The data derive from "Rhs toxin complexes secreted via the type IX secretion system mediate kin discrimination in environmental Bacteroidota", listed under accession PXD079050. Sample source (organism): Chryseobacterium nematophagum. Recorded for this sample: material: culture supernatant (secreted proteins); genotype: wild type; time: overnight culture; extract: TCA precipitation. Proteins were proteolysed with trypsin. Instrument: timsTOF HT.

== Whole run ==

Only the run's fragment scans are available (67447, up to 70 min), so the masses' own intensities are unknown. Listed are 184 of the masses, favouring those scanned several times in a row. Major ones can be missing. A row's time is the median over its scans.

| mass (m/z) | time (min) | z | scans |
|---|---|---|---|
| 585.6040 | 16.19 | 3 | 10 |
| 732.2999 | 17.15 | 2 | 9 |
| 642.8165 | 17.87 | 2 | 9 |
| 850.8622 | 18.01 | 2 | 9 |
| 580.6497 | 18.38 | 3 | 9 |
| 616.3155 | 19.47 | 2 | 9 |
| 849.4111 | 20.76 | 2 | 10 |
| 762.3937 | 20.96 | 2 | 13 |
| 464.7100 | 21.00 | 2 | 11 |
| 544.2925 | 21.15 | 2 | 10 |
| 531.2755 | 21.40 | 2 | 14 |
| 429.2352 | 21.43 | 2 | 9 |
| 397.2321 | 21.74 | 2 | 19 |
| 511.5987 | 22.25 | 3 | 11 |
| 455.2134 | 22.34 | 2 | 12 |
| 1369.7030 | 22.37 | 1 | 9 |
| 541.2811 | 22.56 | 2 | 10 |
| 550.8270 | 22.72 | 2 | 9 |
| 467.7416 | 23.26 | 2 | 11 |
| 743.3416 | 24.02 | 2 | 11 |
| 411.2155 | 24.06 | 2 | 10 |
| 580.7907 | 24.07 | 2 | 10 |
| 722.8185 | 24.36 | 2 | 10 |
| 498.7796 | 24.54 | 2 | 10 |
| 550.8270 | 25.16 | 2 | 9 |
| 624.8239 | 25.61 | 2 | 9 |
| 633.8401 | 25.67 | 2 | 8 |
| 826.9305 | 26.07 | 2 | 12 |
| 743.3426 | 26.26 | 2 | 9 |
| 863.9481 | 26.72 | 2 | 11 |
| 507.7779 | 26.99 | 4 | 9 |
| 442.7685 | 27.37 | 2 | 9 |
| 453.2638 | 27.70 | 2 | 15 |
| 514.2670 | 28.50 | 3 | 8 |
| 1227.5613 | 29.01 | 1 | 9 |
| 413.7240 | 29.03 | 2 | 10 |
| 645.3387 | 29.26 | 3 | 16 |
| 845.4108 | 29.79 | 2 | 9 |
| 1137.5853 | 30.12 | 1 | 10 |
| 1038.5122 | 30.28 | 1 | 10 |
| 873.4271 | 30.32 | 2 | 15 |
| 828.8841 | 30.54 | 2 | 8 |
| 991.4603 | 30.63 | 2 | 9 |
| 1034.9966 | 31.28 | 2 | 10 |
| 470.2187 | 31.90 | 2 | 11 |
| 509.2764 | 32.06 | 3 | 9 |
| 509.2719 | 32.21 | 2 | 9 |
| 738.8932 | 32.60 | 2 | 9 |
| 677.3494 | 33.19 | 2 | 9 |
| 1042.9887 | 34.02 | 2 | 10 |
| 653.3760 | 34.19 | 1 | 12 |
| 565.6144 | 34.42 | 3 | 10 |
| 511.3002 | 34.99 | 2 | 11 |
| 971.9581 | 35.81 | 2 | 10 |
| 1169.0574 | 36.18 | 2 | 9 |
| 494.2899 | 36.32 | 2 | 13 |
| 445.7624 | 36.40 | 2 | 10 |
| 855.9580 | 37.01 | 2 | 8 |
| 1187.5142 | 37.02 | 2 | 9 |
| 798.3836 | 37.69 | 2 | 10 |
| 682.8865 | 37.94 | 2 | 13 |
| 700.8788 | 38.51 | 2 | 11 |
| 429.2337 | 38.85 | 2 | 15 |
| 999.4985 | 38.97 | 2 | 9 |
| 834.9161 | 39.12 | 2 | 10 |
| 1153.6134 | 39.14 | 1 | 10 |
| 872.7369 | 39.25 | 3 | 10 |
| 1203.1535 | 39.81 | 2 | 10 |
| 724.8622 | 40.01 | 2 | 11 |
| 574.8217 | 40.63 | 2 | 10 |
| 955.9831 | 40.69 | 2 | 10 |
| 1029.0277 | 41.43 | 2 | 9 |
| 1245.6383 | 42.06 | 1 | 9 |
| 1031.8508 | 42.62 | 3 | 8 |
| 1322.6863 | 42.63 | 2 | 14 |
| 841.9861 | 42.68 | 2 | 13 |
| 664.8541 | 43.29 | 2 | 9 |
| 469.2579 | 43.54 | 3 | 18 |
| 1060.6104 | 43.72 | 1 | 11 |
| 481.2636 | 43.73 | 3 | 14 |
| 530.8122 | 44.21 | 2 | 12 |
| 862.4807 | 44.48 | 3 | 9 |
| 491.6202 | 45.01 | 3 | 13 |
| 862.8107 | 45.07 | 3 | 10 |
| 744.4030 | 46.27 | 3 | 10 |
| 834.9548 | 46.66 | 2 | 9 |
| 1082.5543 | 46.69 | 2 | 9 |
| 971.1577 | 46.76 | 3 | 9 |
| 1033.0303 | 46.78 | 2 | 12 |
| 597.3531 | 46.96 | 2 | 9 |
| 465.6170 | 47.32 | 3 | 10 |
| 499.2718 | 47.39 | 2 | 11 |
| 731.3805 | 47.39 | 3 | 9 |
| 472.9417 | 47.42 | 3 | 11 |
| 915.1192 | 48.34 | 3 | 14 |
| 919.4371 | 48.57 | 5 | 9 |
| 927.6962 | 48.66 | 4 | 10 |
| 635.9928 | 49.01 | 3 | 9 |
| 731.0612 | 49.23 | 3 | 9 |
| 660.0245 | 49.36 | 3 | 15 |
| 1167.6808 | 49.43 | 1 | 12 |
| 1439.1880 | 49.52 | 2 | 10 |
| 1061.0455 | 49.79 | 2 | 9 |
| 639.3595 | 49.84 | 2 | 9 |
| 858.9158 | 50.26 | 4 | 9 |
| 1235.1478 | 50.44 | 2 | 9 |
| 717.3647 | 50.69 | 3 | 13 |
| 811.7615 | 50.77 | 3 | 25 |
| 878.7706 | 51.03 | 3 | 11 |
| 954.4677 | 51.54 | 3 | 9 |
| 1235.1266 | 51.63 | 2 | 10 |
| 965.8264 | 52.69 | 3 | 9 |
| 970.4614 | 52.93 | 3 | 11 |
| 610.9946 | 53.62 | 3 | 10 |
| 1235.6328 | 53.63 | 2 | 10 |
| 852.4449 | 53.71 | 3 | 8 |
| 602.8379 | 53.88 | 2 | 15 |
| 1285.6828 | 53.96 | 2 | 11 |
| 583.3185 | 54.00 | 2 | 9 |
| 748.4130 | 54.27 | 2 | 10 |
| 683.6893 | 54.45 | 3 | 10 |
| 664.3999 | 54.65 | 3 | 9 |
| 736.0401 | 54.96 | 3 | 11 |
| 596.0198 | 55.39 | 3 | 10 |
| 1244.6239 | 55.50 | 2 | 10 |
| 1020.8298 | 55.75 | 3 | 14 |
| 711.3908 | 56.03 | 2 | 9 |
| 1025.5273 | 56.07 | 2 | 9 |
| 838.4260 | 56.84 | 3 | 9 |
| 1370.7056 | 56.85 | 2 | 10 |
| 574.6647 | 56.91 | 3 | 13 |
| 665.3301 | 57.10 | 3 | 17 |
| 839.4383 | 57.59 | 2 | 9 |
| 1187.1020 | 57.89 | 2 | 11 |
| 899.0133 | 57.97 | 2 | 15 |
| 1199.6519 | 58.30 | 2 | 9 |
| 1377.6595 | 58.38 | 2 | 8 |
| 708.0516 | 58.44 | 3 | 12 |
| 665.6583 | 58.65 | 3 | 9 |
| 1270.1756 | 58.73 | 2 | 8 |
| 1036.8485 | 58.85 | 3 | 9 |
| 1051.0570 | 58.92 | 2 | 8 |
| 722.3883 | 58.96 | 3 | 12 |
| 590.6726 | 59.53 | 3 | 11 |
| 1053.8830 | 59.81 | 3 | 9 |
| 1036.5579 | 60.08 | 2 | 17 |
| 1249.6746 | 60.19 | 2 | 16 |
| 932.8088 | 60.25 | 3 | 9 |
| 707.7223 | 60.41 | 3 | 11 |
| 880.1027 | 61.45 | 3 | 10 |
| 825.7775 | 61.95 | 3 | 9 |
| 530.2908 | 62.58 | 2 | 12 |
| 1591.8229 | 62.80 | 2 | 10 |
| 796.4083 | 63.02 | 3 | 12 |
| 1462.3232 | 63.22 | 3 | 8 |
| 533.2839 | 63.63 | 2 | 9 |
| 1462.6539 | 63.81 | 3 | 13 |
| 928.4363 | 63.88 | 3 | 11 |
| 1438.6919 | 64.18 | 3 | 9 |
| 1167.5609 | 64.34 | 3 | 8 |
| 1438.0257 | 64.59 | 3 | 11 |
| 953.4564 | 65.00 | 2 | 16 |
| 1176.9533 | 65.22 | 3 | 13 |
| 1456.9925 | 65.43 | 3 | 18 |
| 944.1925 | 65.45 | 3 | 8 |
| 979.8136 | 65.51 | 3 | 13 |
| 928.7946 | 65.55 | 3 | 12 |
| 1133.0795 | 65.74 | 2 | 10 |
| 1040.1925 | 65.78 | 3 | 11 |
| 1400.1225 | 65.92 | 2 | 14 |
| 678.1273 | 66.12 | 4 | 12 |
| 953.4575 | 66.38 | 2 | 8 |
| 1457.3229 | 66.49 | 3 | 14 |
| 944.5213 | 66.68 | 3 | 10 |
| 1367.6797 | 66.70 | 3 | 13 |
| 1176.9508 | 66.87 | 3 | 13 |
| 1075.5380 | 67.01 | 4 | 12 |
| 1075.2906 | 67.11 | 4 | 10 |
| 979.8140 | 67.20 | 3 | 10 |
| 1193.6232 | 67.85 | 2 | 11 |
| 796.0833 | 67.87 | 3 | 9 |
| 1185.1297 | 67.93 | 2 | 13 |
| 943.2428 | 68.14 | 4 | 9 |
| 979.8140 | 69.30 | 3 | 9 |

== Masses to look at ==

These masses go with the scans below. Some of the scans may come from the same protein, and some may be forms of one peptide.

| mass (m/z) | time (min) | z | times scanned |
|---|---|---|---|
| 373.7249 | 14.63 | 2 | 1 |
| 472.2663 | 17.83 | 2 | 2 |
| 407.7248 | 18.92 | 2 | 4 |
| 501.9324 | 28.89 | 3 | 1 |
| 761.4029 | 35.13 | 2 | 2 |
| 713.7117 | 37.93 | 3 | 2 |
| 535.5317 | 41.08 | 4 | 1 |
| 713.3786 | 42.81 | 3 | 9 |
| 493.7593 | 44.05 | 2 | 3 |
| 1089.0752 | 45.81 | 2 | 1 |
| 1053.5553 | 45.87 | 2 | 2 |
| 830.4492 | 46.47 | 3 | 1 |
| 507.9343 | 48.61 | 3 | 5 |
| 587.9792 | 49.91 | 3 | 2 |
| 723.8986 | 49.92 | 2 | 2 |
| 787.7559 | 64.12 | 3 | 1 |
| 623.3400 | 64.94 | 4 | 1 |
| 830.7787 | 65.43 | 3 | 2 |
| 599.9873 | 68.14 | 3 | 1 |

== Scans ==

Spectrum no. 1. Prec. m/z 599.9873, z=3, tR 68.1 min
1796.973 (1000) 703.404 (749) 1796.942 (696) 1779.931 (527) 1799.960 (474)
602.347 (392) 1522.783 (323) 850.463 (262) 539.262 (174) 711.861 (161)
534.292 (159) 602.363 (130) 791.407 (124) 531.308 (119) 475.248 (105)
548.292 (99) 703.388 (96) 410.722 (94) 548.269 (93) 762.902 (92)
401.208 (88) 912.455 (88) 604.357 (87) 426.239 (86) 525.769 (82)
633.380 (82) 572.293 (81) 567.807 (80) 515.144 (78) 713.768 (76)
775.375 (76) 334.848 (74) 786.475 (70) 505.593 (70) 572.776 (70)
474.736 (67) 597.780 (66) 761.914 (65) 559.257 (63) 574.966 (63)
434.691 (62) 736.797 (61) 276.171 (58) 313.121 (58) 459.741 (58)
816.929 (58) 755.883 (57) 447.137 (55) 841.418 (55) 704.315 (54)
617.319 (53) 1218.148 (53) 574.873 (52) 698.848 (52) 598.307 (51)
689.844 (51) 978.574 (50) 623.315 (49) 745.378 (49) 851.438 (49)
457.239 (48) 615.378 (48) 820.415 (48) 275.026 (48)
Fragment ions:
mz,ion
276.17,b2+
474.74,b8++
531.31,y5+
539.26,b9-H2O++
548.27,b9++
602.35,y6+
689.84,b12-H2O++
698.85,b12++
703.40,y7+
816.93,y15-H2O++
850.46,y8+
1522.78,y14+
Assignment: FKVKEN(+0.98)SNFTAELAAK
ID confidence: 0.25
Lower-ranked matches: FKVKENSNFTAELAAK picked at isotope +1 (0.20); FKVKENSN(+0.98)FTAELAAK (0.20)
Source protein: T9SS C-terminal target domain-containing protein (D1632_11050, A0A3M7LD22), if the peptide is right

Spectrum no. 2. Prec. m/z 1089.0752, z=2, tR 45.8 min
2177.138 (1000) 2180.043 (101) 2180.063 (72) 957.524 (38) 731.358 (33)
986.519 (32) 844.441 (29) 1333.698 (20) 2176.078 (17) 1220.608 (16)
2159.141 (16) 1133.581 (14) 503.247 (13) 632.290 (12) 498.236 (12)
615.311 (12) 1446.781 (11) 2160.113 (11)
Fragment ions:
mz,ion
503.25,b5+
632.29,b6+
731.36,b7+
844.44,b8+
957.52,b9+
986.52,y9+
1133.58,y10+
1220.61,y11+
1333.70,y12+
1446.78,y13+
2177.14,precursor+
Assignment: ASEKSEVIISFPNSEGILEK
ID confidence: 0.90
Source protein: T9SS C-terminal target domain-containing protein (D1632_11050, A0A3M7LD22)

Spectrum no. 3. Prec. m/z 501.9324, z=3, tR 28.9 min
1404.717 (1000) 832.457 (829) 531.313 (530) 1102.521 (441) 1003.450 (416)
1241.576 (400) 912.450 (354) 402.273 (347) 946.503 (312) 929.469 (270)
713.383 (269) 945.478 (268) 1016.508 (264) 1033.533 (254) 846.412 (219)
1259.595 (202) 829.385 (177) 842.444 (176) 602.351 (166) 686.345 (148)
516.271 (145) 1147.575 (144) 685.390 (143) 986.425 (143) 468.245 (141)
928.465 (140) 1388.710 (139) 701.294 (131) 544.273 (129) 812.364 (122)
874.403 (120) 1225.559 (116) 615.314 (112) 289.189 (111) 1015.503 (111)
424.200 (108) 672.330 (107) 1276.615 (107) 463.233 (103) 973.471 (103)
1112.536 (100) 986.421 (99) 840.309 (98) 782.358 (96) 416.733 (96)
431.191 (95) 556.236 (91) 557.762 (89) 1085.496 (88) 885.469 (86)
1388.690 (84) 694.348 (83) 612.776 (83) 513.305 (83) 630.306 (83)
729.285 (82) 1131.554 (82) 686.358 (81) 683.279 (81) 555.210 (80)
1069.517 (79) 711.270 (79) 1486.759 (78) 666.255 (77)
Fragment ions:
mz,ion
289.19,y3+
402.27,y4+
416.73,y8++
431.19,int FT(-18.01)AE
513.31,y5-H2O+
531.31,y5+
602.35,y6+
630.31,y12-NH3++
672.33,b6+
685.39,y7+
694.35,y13-NH3++
832.46,y8+
929.47,y9-NH3+
945.48,a9+
946.50,y9+
973.47,b9+
1016.51,y10-NH3+
1033.53,y10+
1085.50,b10-NH3+
1102.52,b10+
1147.58,y11+
1259.60,y12-NH3+
1276.62,y12+
1404.72,y13+
Assignment: VKENSNFT(-18.01)AELAAK
ID confidence: 0.90
Source protein: T9SS C-terminal target domain-containing protein (D1632_11050, A0A3M7LD22)

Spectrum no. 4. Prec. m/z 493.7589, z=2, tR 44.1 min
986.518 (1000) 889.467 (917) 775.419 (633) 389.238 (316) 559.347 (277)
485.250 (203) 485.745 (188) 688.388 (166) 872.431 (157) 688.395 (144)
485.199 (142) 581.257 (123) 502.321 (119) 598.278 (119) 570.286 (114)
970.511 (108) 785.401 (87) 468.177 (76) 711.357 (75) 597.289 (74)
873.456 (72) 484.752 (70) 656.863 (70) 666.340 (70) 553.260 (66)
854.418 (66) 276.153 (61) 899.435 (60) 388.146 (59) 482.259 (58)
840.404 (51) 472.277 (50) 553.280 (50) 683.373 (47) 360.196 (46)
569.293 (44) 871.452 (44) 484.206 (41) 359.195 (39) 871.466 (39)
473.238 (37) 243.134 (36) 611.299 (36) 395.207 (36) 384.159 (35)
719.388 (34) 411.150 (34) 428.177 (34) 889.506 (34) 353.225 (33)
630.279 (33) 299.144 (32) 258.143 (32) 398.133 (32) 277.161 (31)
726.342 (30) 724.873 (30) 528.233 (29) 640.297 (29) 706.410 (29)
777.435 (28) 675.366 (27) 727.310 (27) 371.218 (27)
Fragment ions:
mz,ion
243.13,int LE
258.14,y2-H2O+
276.15,y2+
388.15,int NSEG
389.24,y3+
411.15,b4-NH3+
428.18,b4+
468.18,b5-NH3+
484.75,precursor-H2O++
485.20,b5+
485.25,precursor-NH3++
502.32,y4+
559.35,y5+
570.29,a6+
581.26,b6-NH3+
598.28,b6+
683.37,a7+
688.39,y6+
711.36,b7+
775.42,y7+
840.40,b8+
871.45,y8-H2O+
872.43,y8-NH3+
889.47,y8+
986.52,precursor+
Assignment: PNSEGILEK
ID confidence: 0.99
Source protein: T9SS C-terminal target domain-containing protein (D1632_11050, A0A3M7LD22)

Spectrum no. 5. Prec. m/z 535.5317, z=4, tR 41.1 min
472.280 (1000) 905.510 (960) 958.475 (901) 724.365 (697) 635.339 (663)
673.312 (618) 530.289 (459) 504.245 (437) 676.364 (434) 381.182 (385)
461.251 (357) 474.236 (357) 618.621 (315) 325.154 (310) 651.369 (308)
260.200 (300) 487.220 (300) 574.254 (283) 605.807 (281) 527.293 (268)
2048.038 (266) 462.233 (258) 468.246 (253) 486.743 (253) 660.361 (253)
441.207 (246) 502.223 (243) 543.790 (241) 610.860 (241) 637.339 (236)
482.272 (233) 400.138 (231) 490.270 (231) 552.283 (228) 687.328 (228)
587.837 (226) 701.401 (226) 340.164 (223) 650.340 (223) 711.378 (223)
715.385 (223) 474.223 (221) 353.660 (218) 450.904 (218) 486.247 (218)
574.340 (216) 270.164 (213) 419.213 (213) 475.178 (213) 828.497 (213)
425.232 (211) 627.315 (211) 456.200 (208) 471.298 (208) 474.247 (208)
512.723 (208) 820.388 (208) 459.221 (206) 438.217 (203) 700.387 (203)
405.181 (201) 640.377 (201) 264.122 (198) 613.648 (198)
Fragment ions:
mz,ion
260.20,y2+
459.22,int KENS
472.28,y4+
504.25,int KYPD
627.32,b17+++
635.34,y5+
651.37,y12-H2O++
660.36,y12++
673.31,b6+
820.39,b7+
905.51,y8+
Assignment: VKENSN(+0.98)FTAELAAKYPDIK
ID confidence: 0.55
Lower-ranked matches: VKEN(+0.98)SNFTAELAAKYPDIK (0.30)
The fragments leave the site open.
Source protein: T9SS C-terminal target domain-containing protein (D1632_11050, A0A3M7LD22)

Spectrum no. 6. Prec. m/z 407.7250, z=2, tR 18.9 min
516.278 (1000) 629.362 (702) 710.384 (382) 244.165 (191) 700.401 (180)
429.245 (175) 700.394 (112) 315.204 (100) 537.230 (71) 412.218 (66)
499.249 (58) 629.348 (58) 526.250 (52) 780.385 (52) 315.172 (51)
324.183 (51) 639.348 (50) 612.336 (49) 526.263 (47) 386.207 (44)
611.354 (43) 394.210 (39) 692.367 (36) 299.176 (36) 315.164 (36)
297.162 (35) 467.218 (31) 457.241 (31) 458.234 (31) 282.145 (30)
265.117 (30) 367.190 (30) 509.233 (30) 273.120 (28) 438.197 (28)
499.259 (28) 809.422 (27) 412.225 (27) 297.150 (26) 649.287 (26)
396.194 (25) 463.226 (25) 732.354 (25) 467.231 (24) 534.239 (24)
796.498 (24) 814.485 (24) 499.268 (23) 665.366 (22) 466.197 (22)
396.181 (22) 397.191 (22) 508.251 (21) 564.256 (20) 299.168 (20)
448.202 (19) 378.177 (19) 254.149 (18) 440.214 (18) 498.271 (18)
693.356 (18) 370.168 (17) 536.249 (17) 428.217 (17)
Fragment ions:
mz,ion
244.17,y2+
273.12,int SNA
282.15,b3-NH3+
299.17,b3+
315.16,int LSN
315.20,y3+
386.21,b4+
412.22,y4-NH3+
429.25,y4+
498.27,y5-H2O+
499.25,y5-NH3+
516.28,y5+
611.35,y6-H2O+
612.34,y6-NH3+
629.36,y6+
700.40,y7+
Assignment: NALSNAPK
ID confidence: 0.99
Source protein: T9SS C-terminal target domain-containing protein (D1632_11050, A0A3M7LD22)

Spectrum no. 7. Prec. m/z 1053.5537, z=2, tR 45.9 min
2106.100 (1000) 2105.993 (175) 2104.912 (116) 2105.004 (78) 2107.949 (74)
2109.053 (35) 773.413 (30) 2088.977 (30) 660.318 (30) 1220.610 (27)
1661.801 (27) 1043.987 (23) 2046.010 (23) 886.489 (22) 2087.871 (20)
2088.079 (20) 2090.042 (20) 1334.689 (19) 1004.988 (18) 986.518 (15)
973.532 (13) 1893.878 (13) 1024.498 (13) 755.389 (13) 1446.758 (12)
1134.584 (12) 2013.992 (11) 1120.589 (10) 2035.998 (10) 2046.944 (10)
Relative to scan 2, the neutral mass is about 71.04 Da lighter. Shared peaks include that scan's y9+, y11+ and y13+. Moved by the same mass: that scan's b7+ to 660.32 (b6+ here), b8+ to 773.41 (b7+ here), b9+ to 886.49 (b8+ here).
Fragment ions:
mz,ion
660.32,b6+
755.39,b7-H2O+
773.41,b7+
886.49,b8+
973.53,b9+
986.52,y9+
1120.59,b10+
1220.61,y11+
1446.76,y13+
2106.10,precursor+
Assignment: SEKSEVIISFPNSEGILEK
ID confidence: 0.90
Source protein: T9SS C-terminal target domain-containing protein (D1632_11050, A0A3M7LD22)

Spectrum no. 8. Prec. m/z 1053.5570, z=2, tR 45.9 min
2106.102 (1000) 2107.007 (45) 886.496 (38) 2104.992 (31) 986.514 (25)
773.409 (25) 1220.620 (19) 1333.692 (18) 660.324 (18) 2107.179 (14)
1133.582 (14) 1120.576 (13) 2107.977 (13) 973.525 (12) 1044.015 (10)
Same precursor as scan 7 and at about the same time. Shared peaks include scan 7's b6+, b7+, b8+, b9+, b10+, y9+ and y11+.
Fragment ions:
mz,ion
660.32,b6+
773.41,b7+
886.50,b8+
973.53,b9+
986.51,y9+
1120.58,b10+
1133.58,y10+
1220.62,y11+
1333.69,y12+
2106.10,precursor+
Assignment: SEKSEVIISFPNSEGILEK
ID confidence: 0.90
Source protein: T9SS C-terminal target domain-containing protein (D1632_11050, A0A3M7LD22)

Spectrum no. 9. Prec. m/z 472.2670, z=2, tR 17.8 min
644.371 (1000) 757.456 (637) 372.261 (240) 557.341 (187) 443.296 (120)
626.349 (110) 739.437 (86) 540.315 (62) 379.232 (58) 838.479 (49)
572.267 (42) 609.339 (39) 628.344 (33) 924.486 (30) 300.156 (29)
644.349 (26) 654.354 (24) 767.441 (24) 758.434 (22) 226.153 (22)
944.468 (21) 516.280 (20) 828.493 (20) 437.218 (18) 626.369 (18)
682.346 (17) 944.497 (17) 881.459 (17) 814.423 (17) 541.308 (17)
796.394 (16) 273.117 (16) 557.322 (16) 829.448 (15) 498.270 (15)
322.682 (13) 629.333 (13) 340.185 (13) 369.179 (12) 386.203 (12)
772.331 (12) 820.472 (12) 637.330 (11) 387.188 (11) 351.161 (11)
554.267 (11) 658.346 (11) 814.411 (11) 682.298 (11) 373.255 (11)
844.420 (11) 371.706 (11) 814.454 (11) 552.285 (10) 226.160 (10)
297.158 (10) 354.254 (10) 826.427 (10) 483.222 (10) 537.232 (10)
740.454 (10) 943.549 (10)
Fragment ions:
mz,ion
226.15,int PK
273.12,int SNA
300.16,b3+
369.18,b4-H2O+
372.26,y3+
379.23,y7++
386.20,int ALSN
387.19,b4+
443.30,y4+
483.22,b5-H2O+
540.32,y5-NH3+
557.34,y5+
572.27,b6+
644.37,y6+
757.46,y7+
828.49,y8+
Assignment: N(+0.98)ALSNAPKK
ID confidence: 0.99
Source protein: T9SS C-terminal target domain-containing protein (D1632_11050, A0A3M7LD22)

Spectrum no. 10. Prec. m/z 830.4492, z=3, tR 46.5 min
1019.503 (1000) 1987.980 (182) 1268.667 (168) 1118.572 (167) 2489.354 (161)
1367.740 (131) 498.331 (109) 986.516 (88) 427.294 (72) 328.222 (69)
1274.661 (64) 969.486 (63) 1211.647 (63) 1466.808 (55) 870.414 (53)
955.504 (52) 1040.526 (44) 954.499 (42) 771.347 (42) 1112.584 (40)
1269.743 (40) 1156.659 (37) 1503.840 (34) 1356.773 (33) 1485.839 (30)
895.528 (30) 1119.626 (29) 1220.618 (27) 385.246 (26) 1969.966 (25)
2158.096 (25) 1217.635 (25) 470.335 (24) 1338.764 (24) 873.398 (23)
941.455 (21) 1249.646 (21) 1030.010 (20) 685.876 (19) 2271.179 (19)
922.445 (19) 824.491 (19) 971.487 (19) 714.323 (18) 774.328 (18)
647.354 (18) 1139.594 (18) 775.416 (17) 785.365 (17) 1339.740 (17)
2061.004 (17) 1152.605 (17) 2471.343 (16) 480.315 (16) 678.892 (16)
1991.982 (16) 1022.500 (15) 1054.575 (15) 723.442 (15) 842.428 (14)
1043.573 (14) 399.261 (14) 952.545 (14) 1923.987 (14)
Against scan 8, the neutral mass is about 383.23 Da heavier. The peaks in common include that scan's y9+ and y11+. Shifted by that mass: scan 8's b6+ to 1043.57 (b10+ here), b7+ to 1156.66 (b11+ here), b8+ to 1269.74 (b12+ here), b9+ to 1356.77 (b13+ here).
Fragment ions:
mz,ion
678.89,b13++
775.42,y7+
969.49,y9-NH3+
986.52,y9+
1043.57,b10+
1156.66,b11+
1220.62,y11+
1269.74,b12+
1338.76,b13-H2O+
1339.74,b13-NH3+
1356.77,b13+
1485.84,b14-H2O+
1503.84,b14+
2489.35,precursor+
Assignment: KLAASEKSEVIISFPNSEGILEK
ID confidence: 0.90
Source protein: T9SS C-terminal target domain-containing protein (D1632_11050, A0A3M7LD22)
Probable co-eluting peptide: TLIVAPQTAGC(+57.02)VGVVPM(+15.99)QC(+57.02)LQVK (3+), giving b3+ 328.22, b4+ 427.29, b5+ 498.33, y5+ 647.35, b7+ 723.44, b8+ 824.49, b9+ 895.53, y7+ 922.45, b10+ 952.55, y8+ 1019.50, b11+ 1112.58, y9+ 1118.57, b12+ 1211.65, y10+ 1217.64, b13+ 1268.67, y11+ 1274.66, b14+ 1367.74, b15+ 1466.81, y18+ 1987.98, y20+ 2158.10, y21+ 2271.18

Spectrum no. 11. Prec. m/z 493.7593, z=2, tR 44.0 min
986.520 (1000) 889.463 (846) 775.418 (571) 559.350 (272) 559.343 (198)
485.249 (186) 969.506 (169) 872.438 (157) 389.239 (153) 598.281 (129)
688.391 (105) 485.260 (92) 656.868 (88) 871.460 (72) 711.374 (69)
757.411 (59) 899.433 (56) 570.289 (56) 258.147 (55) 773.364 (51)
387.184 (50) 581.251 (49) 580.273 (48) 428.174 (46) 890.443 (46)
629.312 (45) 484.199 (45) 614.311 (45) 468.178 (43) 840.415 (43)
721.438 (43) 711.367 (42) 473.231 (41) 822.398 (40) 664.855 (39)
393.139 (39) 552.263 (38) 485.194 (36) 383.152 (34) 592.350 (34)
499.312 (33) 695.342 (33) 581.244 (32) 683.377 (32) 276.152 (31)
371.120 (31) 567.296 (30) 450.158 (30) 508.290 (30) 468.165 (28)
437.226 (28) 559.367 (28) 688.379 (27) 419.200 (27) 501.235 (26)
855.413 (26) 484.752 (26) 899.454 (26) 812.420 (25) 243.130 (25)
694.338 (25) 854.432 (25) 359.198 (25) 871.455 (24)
Same precursor as scan 4 and at about the same time. Recurring here: that scan's b7+, b8+, y2+, y3+, y5+, y6+, y7+ and y8+.
Fragment ions:
mz,ion
258.15,y2-H2O+
276.15,y2+
387.18,int SEGI
389.24,y3+
428.17,b4+
468.18,b5-NH3+
484.75,precursor-H2O++
485.19,b5+
485.25,precursor-NH3++
559.34,y5+
570.29,a6+
580.27,b6-H2O+
581.25,b6-NH3+
598.28,b6+
688.39,y6+
694.34,b7-NH3+
711.37,b7+
757.41,y7-H2O+
775.42,y7+
822.40,b8-H2O+
840.42,b8+
871.46,y8-H2O+
872.44,y8-NH3+
889.46,y8+
986.52,precursor+
Assignment: PNSEGILEK
ID confidence: 0.99
Source protein: T9SS C-terminal target domain-containing protein (D1632_11050, A0A3M7LD22)

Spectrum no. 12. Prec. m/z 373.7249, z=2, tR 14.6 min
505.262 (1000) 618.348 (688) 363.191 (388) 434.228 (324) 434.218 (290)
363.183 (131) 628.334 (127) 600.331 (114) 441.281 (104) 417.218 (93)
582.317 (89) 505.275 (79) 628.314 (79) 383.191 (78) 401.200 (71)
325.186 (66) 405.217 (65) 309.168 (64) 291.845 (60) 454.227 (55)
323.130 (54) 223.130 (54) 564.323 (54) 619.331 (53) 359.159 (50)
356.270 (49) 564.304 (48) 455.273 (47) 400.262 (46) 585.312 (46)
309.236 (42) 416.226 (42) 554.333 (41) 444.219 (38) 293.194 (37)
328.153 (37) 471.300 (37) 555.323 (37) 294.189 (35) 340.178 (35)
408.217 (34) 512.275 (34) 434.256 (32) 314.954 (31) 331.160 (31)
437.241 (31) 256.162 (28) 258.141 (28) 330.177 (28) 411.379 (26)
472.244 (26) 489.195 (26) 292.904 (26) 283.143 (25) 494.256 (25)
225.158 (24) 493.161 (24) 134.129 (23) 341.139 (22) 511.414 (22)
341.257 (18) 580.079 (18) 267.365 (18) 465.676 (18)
Fragment ions:
mz,ion
225.16,b2-NH3+
258.14,y2-H2O+
359.16,int AASE
363.19,y3+
434.23,y4+
471.30,b5+
505.26,y5+
582.32,b6-H2O+
600.33,b6+
618.35,y6+
Assignment: KLAASEK
ID confidence: 0.95
Source protein: T9SS C-terminal target domain-containing protein (D1632_11050, A0A3M7LD22)

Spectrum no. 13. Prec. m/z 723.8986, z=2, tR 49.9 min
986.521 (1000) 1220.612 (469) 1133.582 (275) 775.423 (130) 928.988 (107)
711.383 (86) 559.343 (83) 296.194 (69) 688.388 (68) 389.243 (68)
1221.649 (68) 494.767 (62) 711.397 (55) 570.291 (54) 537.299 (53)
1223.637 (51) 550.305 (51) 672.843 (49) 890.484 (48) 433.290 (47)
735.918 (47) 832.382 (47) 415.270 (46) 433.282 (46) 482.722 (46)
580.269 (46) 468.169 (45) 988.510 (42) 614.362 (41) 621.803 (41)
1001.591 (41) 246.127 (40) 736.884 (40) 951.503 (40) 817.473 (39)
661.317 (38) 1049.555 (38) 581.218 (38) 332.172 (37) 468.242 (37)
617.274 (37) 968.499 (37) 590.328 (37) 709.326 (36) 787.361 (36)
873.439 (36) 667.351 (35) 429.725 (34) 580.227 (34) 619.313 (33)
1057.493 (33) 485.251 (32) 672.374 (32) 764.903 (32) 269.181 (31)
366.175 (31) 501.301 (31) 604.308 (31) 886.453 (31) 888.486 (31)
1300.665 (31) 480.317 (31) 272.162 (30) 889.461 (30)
Against scan 11, the neutral mass is about 460.28 Da heavier. Recurring here: scan 11's y3+, y5+, y6+, y7+ and y8+. Moved by the same mass: that scan's b8+ to 1300.67 (b12+ here).
Fragment ions:
mz,ion
296.19,b3-H2O+
389.24,y3+
485.25,y9-NH3++
559.34,y5+
667.35,y12++
672.37,b6+
688.39,y6+
775.42,y7+
889.46,y8+
968.50,y9-H2O+
986.52,y9+
1133.58,y10+
1220.61,y11+
1300.67,b12+
Assignment: IISFPNSEGILEK
ID confidence: 0.99
Source protein: T9SS C-terminal target domain-containing protein (D1632_11050, A0A3M7LD22)

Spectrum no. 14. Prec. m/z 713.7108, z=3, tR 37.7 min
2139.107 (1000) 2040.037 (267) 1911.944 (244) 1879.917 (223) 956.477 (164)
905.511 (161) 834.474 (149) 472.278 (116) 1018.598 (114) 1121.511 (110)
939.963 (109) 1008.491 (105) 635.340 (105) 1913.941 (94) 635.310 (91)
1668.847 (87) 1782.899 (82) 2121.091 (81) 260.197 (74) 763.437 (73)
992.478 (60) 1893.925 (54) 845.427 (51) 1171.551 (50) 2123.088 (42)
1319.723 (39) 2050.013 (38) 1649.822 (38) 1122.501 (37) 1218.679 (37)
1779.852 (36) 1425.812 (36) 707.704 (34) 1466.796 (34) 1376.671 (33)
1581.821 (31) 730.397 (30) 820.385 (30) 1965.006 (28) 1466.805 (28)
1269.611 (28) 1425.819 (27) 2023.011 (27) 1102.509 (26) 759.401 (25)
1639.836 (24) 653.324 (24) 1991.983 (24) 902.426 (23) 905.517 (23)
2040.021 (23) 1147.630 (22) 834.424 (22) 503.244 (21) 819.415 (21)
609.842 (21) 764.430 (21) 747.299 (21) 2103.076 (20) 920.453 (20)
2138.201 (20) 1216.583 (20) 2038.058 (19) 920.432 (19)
Compared with scan 3, the neutral mass is about 635.34 Da heavier. Moved by the same mass: that scan's y9+ to 1581.82 (y14+ here), y10+ to 1668.85 (y15+ here), y11+ to 1782.90 (y16+ here), y12+ to 1911.94 (y17+ here), y13+ to 2040.02 (y18+ here).
Fragment ions:
mz,ion
260.20,y2+
472.28,y4+
609.84,y11++
635.34,y5+
653.32,b12++
707.70,precursor-H2O+++
763.44,y6+
820.39,b7+
834.42,b15++
834.47,y7+
905.51,y8+
956.48,y17++
992.48,b9+
1018.60,y9+
1121.51,b10+
1147.63,y10+
1216.58,b11-H2O+
1218.68,y11+
1319.72,y12+
1376.67,b13+
1466.80,y13+
1581.82,y14+
1649.82,b15-H2O+
1668.85,y15+
1782.90,y16+
1879.92,b17+
1893.93,y17-H2O+
1911.94,y17+
2023.01,y18-NH3+
2040.02,y18+
2139.11,precursor+
Assignment: VKENSN(+0.98)FTAELAAKYPDIK
ID confidence: 0.85
Lower-ranked matches: VKEN(+0.98)SNFTAELAAKYPDIK (0.10)
The fragments leave the site open.
Source protein: T9SS C-terminal target domain-containing protein (D1632_11050, A0A3M7LD22)

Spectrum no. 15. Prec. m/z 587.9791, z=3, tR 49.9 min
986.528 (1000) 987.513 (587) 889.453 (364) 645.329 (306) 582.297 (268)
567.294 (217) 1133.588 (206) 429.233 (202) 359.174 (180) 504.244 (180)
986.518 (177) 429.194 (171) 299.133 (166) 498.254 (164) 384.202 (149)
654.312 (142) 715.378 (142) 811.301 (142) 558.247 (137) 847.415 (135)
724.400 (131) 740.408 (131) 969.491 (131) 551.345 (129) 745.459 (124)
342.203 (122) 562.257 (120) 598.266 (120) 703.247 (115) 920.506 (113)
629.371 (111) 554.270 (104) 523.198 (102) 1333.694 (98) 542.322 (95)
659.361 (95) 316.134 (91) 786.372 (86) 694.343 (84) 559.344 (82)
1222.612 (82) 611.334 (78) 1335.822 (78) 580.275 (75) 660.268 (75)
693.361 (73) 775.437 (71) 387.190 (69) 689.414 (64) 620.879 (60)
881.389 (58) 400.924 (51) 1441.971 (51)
Compared with scan 13, the neutral mass is about 315.13 Da heavier. The peaks in common include that scan's y5+, y8+, y9+ and y10+. Moved by the same mass: that scan's b6+ to 987.51 (b9+ here).
Fragment ions:
mz,ion
299.13,int PNS
342.20,int EVI
429.23,b4+
542.32,b5+
559.34,y5+
567.29,y10++
582.30,precursor-NH3+++
611.33,b6-H2O+
715.38,y13-NH3++
889.45,y8+
969.49,b9-H2O+
986.52,y9+
987.51,b9+
1133.59,y10+
1333.69,y12+
Assignment: SEVIISFPNSEGILEK
ID confidence: 0.90
Source protein: T9SS C-terminal target domain-containing protein (D1632_11050, A0A3M7LD22)

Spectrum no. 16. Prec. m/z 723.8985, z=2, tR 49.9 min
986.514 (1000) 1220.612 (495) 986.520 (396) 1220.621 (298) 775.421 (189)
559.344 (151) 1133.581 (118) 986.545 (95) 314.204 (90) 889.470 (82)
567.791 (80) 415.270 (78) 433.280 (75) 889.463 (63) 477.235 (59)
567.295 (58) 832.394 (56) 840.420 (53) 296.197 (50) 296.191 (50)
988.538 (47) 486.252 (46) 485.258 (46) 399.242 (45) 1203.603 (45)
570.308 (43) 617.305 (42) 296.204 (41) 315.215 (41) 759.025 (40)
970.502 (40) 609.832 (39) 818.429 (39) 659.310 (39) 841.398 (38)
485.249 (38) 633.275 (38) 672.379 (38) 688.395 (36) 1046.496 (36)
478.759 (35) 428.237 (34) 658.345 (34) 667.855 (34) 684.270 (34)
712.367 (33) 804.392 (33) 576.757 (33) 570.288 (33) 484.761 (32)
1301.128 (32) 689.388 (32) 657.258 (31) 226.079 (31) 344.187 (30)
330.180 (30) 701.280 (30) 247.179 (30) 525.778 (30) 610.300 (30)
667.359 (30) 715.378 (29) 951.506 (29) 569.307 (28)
Same precursor as scan 13 and at about the same time. Recurring here: scan 13's y5+, y6+, y7+, y8+, y9+, y10+, y11+ and y12++.
Fragment ions:
mz,ion
296.20,b3-H2O+
314.20,b3+
484.76,y9-H2O++
485.25,y9-NH3++
559.34,y5+
567.30,y10++
658.35,y12-H2O++
667.36,y12++
667.86,y12++ isotope
672.38,b6+
688.40,y6+
715.38,precursor-NH3++
775.42,y7+
889.46,y8+
986.51,y9+
1133.58,y10+
1203.60,y11-NH3+
1220.61,y11+
Assignment: IISFPNSEGILEK
ID confidence: 0.99
Source protein: T9SS C-terminal target domain-containing protein (D1632_11050, A0A3M7LD22)

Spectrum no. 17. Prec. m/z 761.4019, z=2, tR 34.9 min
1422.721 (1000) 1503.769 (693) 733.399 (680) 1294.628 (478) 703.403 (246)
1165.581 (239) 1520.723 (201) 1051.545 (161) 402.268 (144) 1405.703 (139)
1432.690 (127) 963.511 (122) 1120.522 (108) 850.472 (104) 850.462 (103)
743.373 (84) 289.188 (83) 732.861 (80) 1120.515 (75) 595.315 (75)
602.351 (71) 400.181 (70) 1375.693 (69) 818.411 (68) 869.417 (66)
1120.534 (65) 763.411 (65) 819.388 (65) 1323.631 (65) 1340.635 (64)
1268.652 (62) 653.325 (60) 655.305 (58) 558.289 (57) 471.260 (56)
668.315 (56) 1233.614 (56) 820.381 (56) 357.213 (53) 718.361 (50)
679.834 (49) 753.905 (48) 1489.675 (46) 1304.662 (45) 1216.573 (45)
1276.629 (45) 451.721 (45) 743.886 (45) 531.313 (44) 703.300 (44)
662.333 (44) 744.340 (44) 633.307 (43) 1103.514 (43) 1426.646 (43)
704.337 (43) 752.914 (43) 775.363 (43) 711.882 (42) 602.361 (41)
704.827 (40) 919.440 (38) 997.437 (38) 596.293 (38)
Against scan 3, this peptide measures about 18.01 Da heavier. Shared peaks include that scan's y3+, y4+, y5+ and y6+. Moved by the same mass: scan 3's b10+ to 1120.52, y7+ to 703.40, y8+ to 850.46, y10+ to 1051.55, y11+ to 1165.58.
Fragment ions:
mz,ion
289.19,y3+
357.21,b3+
402.27,y4+
451.72,b8-H2O++
471.26,b4+
531.31,y5+
558.29,b5+
602.35,y6+
655.31,b6-NH3+
679.83,b13-NH3++
703.40,y7+
819.39,b7+
850.46,y8+
1051.55,y10+
1103.51,b10-NH3+
1120.52,b10+
1165.58,y11+
1216.57,b11-NH3+
1233.61,b11+
1276.63,y12-H2O+
1294.63,y12+
1304.66,b12+
1375.69,b13+
1405.70,y13-NH3+
1422.72,y13+
Assignment: VKENSNFTAELAAK
ID confidence: 0.99
Source protein: T9SS C-terminal target domain-containing protein (D1632_11050, A0A3M7LD22)

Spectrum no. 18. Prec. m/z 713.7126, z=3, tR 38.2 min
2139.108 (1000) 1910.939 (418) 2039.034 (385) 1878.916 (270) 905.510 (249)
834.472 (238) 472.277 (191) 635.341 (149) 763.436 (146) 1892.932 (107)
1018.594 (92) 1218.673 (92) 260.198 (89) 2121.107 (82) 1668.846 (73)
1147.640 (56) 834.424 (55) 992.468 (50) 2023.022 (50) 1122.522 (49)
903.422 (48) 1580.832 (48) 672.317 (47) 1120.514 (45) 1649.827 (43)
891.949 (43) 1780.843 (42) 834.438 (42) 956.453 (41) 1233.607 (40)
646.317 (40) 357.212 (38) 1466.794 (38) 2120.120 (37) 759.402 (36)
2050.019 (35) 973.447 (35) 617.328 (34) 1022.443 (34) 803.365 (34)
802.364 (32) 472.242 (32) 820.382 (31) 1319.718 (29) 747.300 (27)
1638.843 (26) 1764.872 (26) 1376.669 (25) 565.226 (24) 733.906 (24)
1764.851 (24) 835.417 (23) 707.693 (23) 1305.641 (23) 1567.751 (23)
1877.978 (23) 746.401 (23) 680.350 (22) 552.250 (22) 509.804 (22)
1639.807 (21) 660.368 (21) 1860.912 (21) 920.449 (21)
The same precursor as scan 14 and at about the same time. A modification may sit on another residue here, which would move the fragments between the two sites. Shared peaks include that scan's y6+, y7+, y8+, y9+, y10+, y11+, y12+ and y13+.
Fragment ions:
mz,ion
260.20,y2+
357.21,b3+
472.24,b4+
472.28,y4+
509.80,y9++
552.25,b10-H2O++
617.33,y5-H2O+
635.34,y5+
660.37,y12++
707.69,precursor-H2O+++
733.91,y13++
746.40,y6-NH3+
763.44,y6+
802.36,b7-H2O+
803.37,b7-NH3+
820.38,b7+
834.42,b15++
834.44,y15++
834.47,y7+
891.95,y16++
903.42,b8-H2O+
905.51,y8+
992.47,b9+
1018.59,y9+
1147.64,y10+
1218.67,y11+
1305.64,b12+
1319.72,y12+
1376.67,b13+
1466.79,y13+
1580.83,y14+
1649.83,b15-H2O+
1764.87,b16+
2023.02,y18-NH3+
2139.11,precursor+
Assignment: VKEN(+0.98)SNFTAELAAKYPDIK
ID confidence: 0.99
Source protein: T9SS C-terminal target domain-containing protein (D1632_11050, A0A3M7LD22)

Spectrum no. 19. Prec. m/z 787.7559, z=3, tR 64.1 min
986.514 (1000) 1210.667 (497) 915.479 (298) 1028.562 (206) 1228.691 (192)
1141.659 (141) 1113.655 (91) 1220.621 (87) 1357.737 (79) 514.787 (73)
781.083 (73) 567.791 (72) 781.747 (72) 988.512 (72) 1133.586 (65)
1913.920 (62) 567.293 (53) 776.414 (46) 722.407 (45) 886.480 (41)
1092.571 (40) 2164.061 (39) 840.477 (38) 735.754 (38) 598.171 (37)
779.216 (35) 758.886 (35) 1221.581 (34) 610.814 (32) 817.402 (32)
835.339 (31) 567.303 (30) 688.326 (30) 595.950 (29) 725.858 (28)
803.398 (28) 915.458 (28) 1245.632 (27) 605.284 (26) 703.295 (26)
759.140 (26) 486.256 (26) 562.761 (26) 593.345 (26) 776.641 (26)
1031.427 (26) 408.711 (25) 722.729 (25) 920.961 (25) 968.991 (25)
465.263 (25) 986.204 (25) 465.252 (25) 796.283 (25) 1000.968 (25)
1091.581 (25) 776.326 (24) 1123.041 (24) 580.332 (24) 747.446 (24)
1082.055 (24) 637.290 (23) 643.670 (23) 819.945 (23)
Compared with scan 10, this peptide measures about 128.08 Da lighter. Shared peaks include that scan's y9+ and y11+. Moved by the same mass: scan 10's b10+ to 915.48 (b9+ here), b11+ to 1028.56 (b10+ here), b12+ to 1141.66 (b11+ here), b13+ to 1228.69 (b12+ here).
Fragment ions:
mz,ion
408.71,b8++
514.79,b10++
567.29,y10++
567.79,y10++ isotope
610.81,y11++
781.75,precursor-H2O+++
915.48,b9+
986.51,y9+
1028.56,b10+
1113.66,a11+
1133.59,y10+
1141.66,b11+
1210.67,b12-H2O+
1220.62,y11+
1228.69,b12+
1357.74,b13-H2O+
Assignment: LAASEKSEVIISFPNSEGILEK
ID confidence: 0.90
Source protein: T9SS C-terminal target domain-containing protein (D1632_11050, A0A3M7LD22)

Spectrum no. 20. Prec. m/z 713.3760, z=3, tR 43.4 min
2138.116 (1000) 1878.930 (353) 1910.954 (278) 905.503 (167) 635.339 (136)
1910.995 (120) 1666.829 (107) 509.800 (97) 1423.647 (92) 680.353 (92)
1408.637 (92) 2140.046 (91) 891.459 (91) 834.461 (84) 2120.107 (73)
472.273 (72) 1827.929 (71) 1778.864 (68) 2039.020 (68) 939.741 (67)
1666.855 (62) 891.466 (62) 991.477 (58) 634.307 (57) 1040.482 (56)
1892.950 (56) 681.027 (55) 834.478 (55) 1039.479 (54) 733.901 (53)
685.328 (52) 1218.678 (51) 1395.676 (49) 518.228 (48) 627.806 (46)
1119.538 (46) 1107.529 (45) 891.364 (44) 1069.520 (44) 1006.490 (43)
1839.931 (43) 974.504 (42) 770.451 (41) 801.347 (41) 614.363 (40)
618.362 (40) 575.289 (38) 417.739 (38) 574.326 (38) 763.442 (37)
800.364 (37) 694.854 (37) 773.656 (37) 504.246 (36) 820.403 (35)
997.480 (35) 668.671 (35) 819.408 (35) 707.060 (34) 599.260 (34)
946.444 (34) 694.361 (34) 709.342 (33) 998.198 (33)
Compared with scan 14, this peptide measures about 1.00 Da lighter. Recurring here: that scan's y4+, y5+, y6+, y7+, y8+ and y11+. Shifted by that mass: that scan's b9+ to 991.48, b17+ to 1878.93, y17+ to 1910.95, y18+ to 2039.02.
Fragment ions:
mz,ion
417.74,y7++
472.27,y4+
504.25,int KYPD
509.80,y9++
574.33,y10++
635.34,y5+
680.35,y18+++
733.90,y13++
763.44,y6+
819.41,b7+
834.48,y7+
891.46,y16++
905.50,y8+
991.48,b9+
1218.68,y11+
1666.86,b15+
1878.93,b17+
1892.95,y17-H2O+
1910.95,y17+
2039.02,y18+
2138.12,precursor+
Assignment: VKENSNFTAELAAKYPDIK
ID confidence: 0.99
Source protein: T9SS C-terminal target domain-containing protein (D1632_11050, A0A3M7LD22)

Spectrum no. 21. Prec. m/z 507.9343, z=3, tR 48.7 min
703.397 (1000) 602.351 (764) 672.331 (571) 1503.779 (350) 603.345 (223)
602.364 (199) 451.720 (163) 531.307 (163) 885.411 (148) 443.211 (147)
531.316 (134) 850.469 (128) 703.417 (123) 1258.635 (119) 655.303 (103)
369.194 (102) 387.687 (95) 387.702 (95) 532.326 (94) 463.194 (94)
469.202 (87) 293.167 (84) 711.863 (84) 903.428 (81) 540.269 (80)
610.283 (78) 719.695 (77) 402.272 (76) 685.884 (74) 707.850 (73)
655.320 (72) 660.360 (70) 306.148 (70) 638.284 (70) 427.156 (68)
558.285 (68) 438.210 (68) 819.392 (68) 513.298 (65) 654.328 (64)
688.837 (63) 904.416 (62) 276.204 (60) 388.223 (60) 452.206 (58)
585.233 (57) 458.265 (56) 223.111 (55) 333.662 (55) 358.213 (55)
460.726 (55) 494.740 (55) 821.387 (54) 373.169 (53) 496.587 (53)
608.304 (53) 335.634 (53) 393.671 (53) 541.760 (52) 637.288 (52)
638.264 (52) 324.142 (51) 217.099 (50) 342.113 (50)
Same neutral mass as scan 17, in a different charge state, but 14 min later. Recurring here: that scan's b5+, b7+, y4+, y5+, y6+, y7+ and y8+.
Fragment ions:
mz,ion
293.17,y6-NH3++
402.27,y4+
451.72,b8-H2O++
452.21,b8-NH3++
460.73,b8++
463.19,int NSNF
513.30,y5-H2O+
531.32,y5+
540.27,b5-H2O+
558.29,b5+
602.35,y6+
608.30,b11-H2O++
654.33,b6-H2O+
655.30,b6-NH3+
672.33,b6+
703.40,y7+
711.86,y13++
819.39,b7+
850.47,y8+
903.43,b8-NH3+
Assignment: VKENSNFTAELAAK
ID confidence: 0.99
Source protein: T9SS C-terminal target domain-containing protein (D1632_11050, A0A3M7LD22)

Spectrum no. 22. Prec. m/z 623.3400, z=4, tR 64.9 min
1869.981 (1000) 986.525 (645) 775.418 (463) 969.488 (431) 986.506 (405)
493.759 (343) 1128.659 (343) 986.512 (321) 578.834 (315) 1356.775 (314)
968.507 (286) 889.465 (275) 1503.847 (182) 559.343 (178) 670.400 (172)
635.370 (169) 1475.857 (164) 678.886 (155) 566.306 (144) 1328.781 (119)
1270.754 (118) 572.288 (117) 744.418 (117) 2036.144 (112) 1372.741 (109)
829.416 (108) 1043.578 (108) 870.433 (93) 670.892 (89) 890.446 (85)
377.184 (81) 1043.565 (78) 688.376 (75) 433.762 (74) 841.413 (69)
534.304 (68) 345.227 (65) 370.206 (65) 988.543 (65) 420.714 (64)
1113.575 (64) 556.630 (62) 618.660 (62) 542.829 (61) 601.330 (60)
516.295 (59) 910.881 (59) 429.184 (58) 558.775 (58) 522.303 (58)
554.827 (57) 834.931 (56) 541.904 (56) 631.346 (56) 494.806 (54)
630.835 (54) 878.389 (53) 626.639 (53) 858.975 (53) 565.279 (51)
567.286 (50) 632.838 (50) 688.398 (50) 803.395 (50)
Fragment ions:
mz,ion
493.76,y9++
534.30,b15+++
558.78,y10-NH3++
559.34,y5+
567.29,y10++
578.83,b11++
601.33,b17+++
635.37,b12++
678.89,b13++
688.40,y6+
775.42,y7+
889.47,y8+
968.51,y9-H2O+
969.49,y9-NH3+
986.51,y9+
1043.58,b10+
1328.78,a13+
1356.78,b13+
1475.86,a14+
1503.85,b14+
Assignment: KLAASEKSEVIISFPNSEGILEK picked at isotope +1
ID confidence: 0.90
Source protein: T9SS C-terminal target domain-containing protein (D1632_11050, A0A3M7LD22)

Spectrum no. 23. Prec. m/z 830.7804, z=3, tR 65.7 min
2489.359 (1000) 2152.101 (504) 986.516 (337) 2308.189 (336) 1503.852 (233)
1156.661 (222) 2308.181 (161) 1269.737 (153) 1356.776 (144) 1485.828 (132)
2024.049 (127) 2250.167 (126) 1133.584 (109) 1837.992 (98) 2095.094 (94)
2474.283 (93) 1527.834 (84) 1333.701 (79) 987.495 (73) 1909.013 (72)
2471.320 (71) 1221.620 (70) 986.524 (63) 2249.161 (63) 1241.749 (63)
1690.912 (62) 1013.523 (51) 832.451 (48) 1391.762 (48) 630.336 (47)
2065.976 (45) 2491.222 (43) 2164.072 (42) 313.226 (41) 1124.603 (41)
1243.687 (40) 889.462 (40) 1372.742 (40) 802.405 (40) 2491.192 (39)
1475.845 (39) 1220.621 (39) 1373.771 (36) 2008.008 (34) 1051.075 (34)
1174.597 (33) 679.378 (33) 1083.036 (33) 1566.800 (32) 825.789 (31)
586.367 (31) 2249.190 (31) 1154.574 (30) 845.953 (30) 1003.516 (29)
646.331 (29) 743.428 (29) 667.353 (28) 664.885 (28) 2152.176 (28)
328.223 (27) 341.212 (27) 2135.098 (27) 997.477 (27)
Fragment ions:
mz,ion
313.23,b3+
667.35,y12++
743.43,b14-H2O++
889.46,y8+
986.52,y9+
1051.08,b20++
1124.60,y21++
1133.58,y10+
1156.66,b11+
1220.62,y11+
1221.62,y11+ isotope
1241.75,a12+
1269.74,b12+
1333.70,y12+
1356.78,b13+
1475.85,a14+
1485.83,b14-H2O+
1503.85,b14+
1527.83,y14-H2O+
2489.36,precursor+
Assignment: KLAASEKSEVIISFPNSEGILEK picked at isotope +1
ID confidence: 0.55
Source protein: T9SS C-terminal target domain-containing protein (D1632_11050, A0A3M7LD22), if the peptide is right

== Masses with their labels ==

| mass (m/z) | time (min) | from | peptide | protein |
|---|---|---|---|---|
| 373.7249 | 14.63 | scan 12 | KLAASEK | T9SS C-terminal target domain-containing protein (A0A3M7LD22) |
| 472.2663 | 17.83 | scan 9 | N(+0.98)ALSNAPKK | T9SS C-terminal target domain-containing protein (A0A3M7LD22) |
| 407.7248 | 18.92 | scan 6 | NALSNAPK | T9SS C-terminal target domain-containing protein (A0A3M7LD22) |
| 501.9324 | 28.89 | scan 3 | VKENSNFT(-18.01)AELAAK | T9SS C-terminal target domain-containing protein (A0A3M7LD22) |
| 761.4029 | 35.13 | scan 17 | VKENSNFTAELAAK | T9SS C-terminal target domain-containing protein (A0A3M7LD22) |
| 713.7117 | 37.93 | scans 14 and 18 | VKEN(+0.98)SNFTAELAAKYPDIK | T9SS C-terminal target domain-containing protein (A0A3M7LD22) |
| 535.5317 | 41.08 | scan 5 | VKENSN(+0.98)FTAELAAKYPDIK (site uncertain) | T9SS C-terminal target domain-containing protein (A0A3M7LD22) |
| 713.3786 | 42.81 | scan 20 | VKENSNFTAELAAKYPDIK | T9SS C-terminal target domain-containing protein (A0A3M7LD22) |
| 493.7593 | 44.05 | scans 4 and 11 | PNSEGILEK | T9SS C-terminal target domain-containing protein (A0A3M7LD22) |
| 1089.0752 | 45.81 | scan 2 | ASEKSEVIISFPNSEGILEK | T9SS C-terminal target domain-containing protein (A0A3M7LD22) |
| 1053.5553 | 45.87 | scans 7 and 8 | SEKSEVIISFPNSEGILEK | T9SS C-terminal target domain-containing protein (A0A3M7LD22) |
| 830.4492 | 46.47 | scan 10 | KLAASEKSEVIISFPNSEGILEK | T9SS C-terminal target domain-containing protein (A0A3M7LD22) |
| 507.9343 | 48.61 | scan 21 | VKENSNFTAELAAK | T9SS C-terminal target domain-containing protein (A0A3M7LD22) |
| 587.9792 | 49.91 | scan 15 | SEVIISFPNSEGILEK | T9SS C-terminal target domain-containing protein (A0A3M7LD22) |
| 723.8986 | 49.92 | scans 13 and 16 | IISFPNSEGILEK | T9SS C-terminal target domain-containing protein (A0A3M7LD22) |
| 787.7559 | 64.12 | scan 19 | LAASEKSEVIISFPNSEGILEK | T9SS C-terminal target domain-containing protein (A0A3M7LD22) |
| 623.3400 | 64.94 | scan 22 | KLAASEKSEVIISFPNSEGILEK picked at isotope +1 | T9SS C-terminal target domain-containing protein (A0A3M7LD22) |
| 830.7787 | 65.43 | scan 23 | KLAASEKSEVIISFPNSEGILEK picked at isotope +1 (uncertain) | T9SS C-terminal target domain-containing protein (A0A3M7LD22), if the peptide is right |
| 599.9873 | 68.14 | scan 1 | FKVKEN(+0.98)SNFTAELAAK (only a guess) | T9SS C-terminal target domain-containing protein (A0A3M7LD22), if the peptide is right |

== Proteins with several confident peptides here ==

- Scans 2, 3, 4, 5, 6, 7, 8, 9, 10, 11, 12, 13, 14, 15, 16, 17, 18, 19, 20, 21 and 22: 12 peptides of T9SS C-terminal target domain-containing protein (D1632_11050, A0A3M7LD22). These scans cover residues 58-88 and 91-109 of its 975 residues. Scans 1 and 23 may belong here too.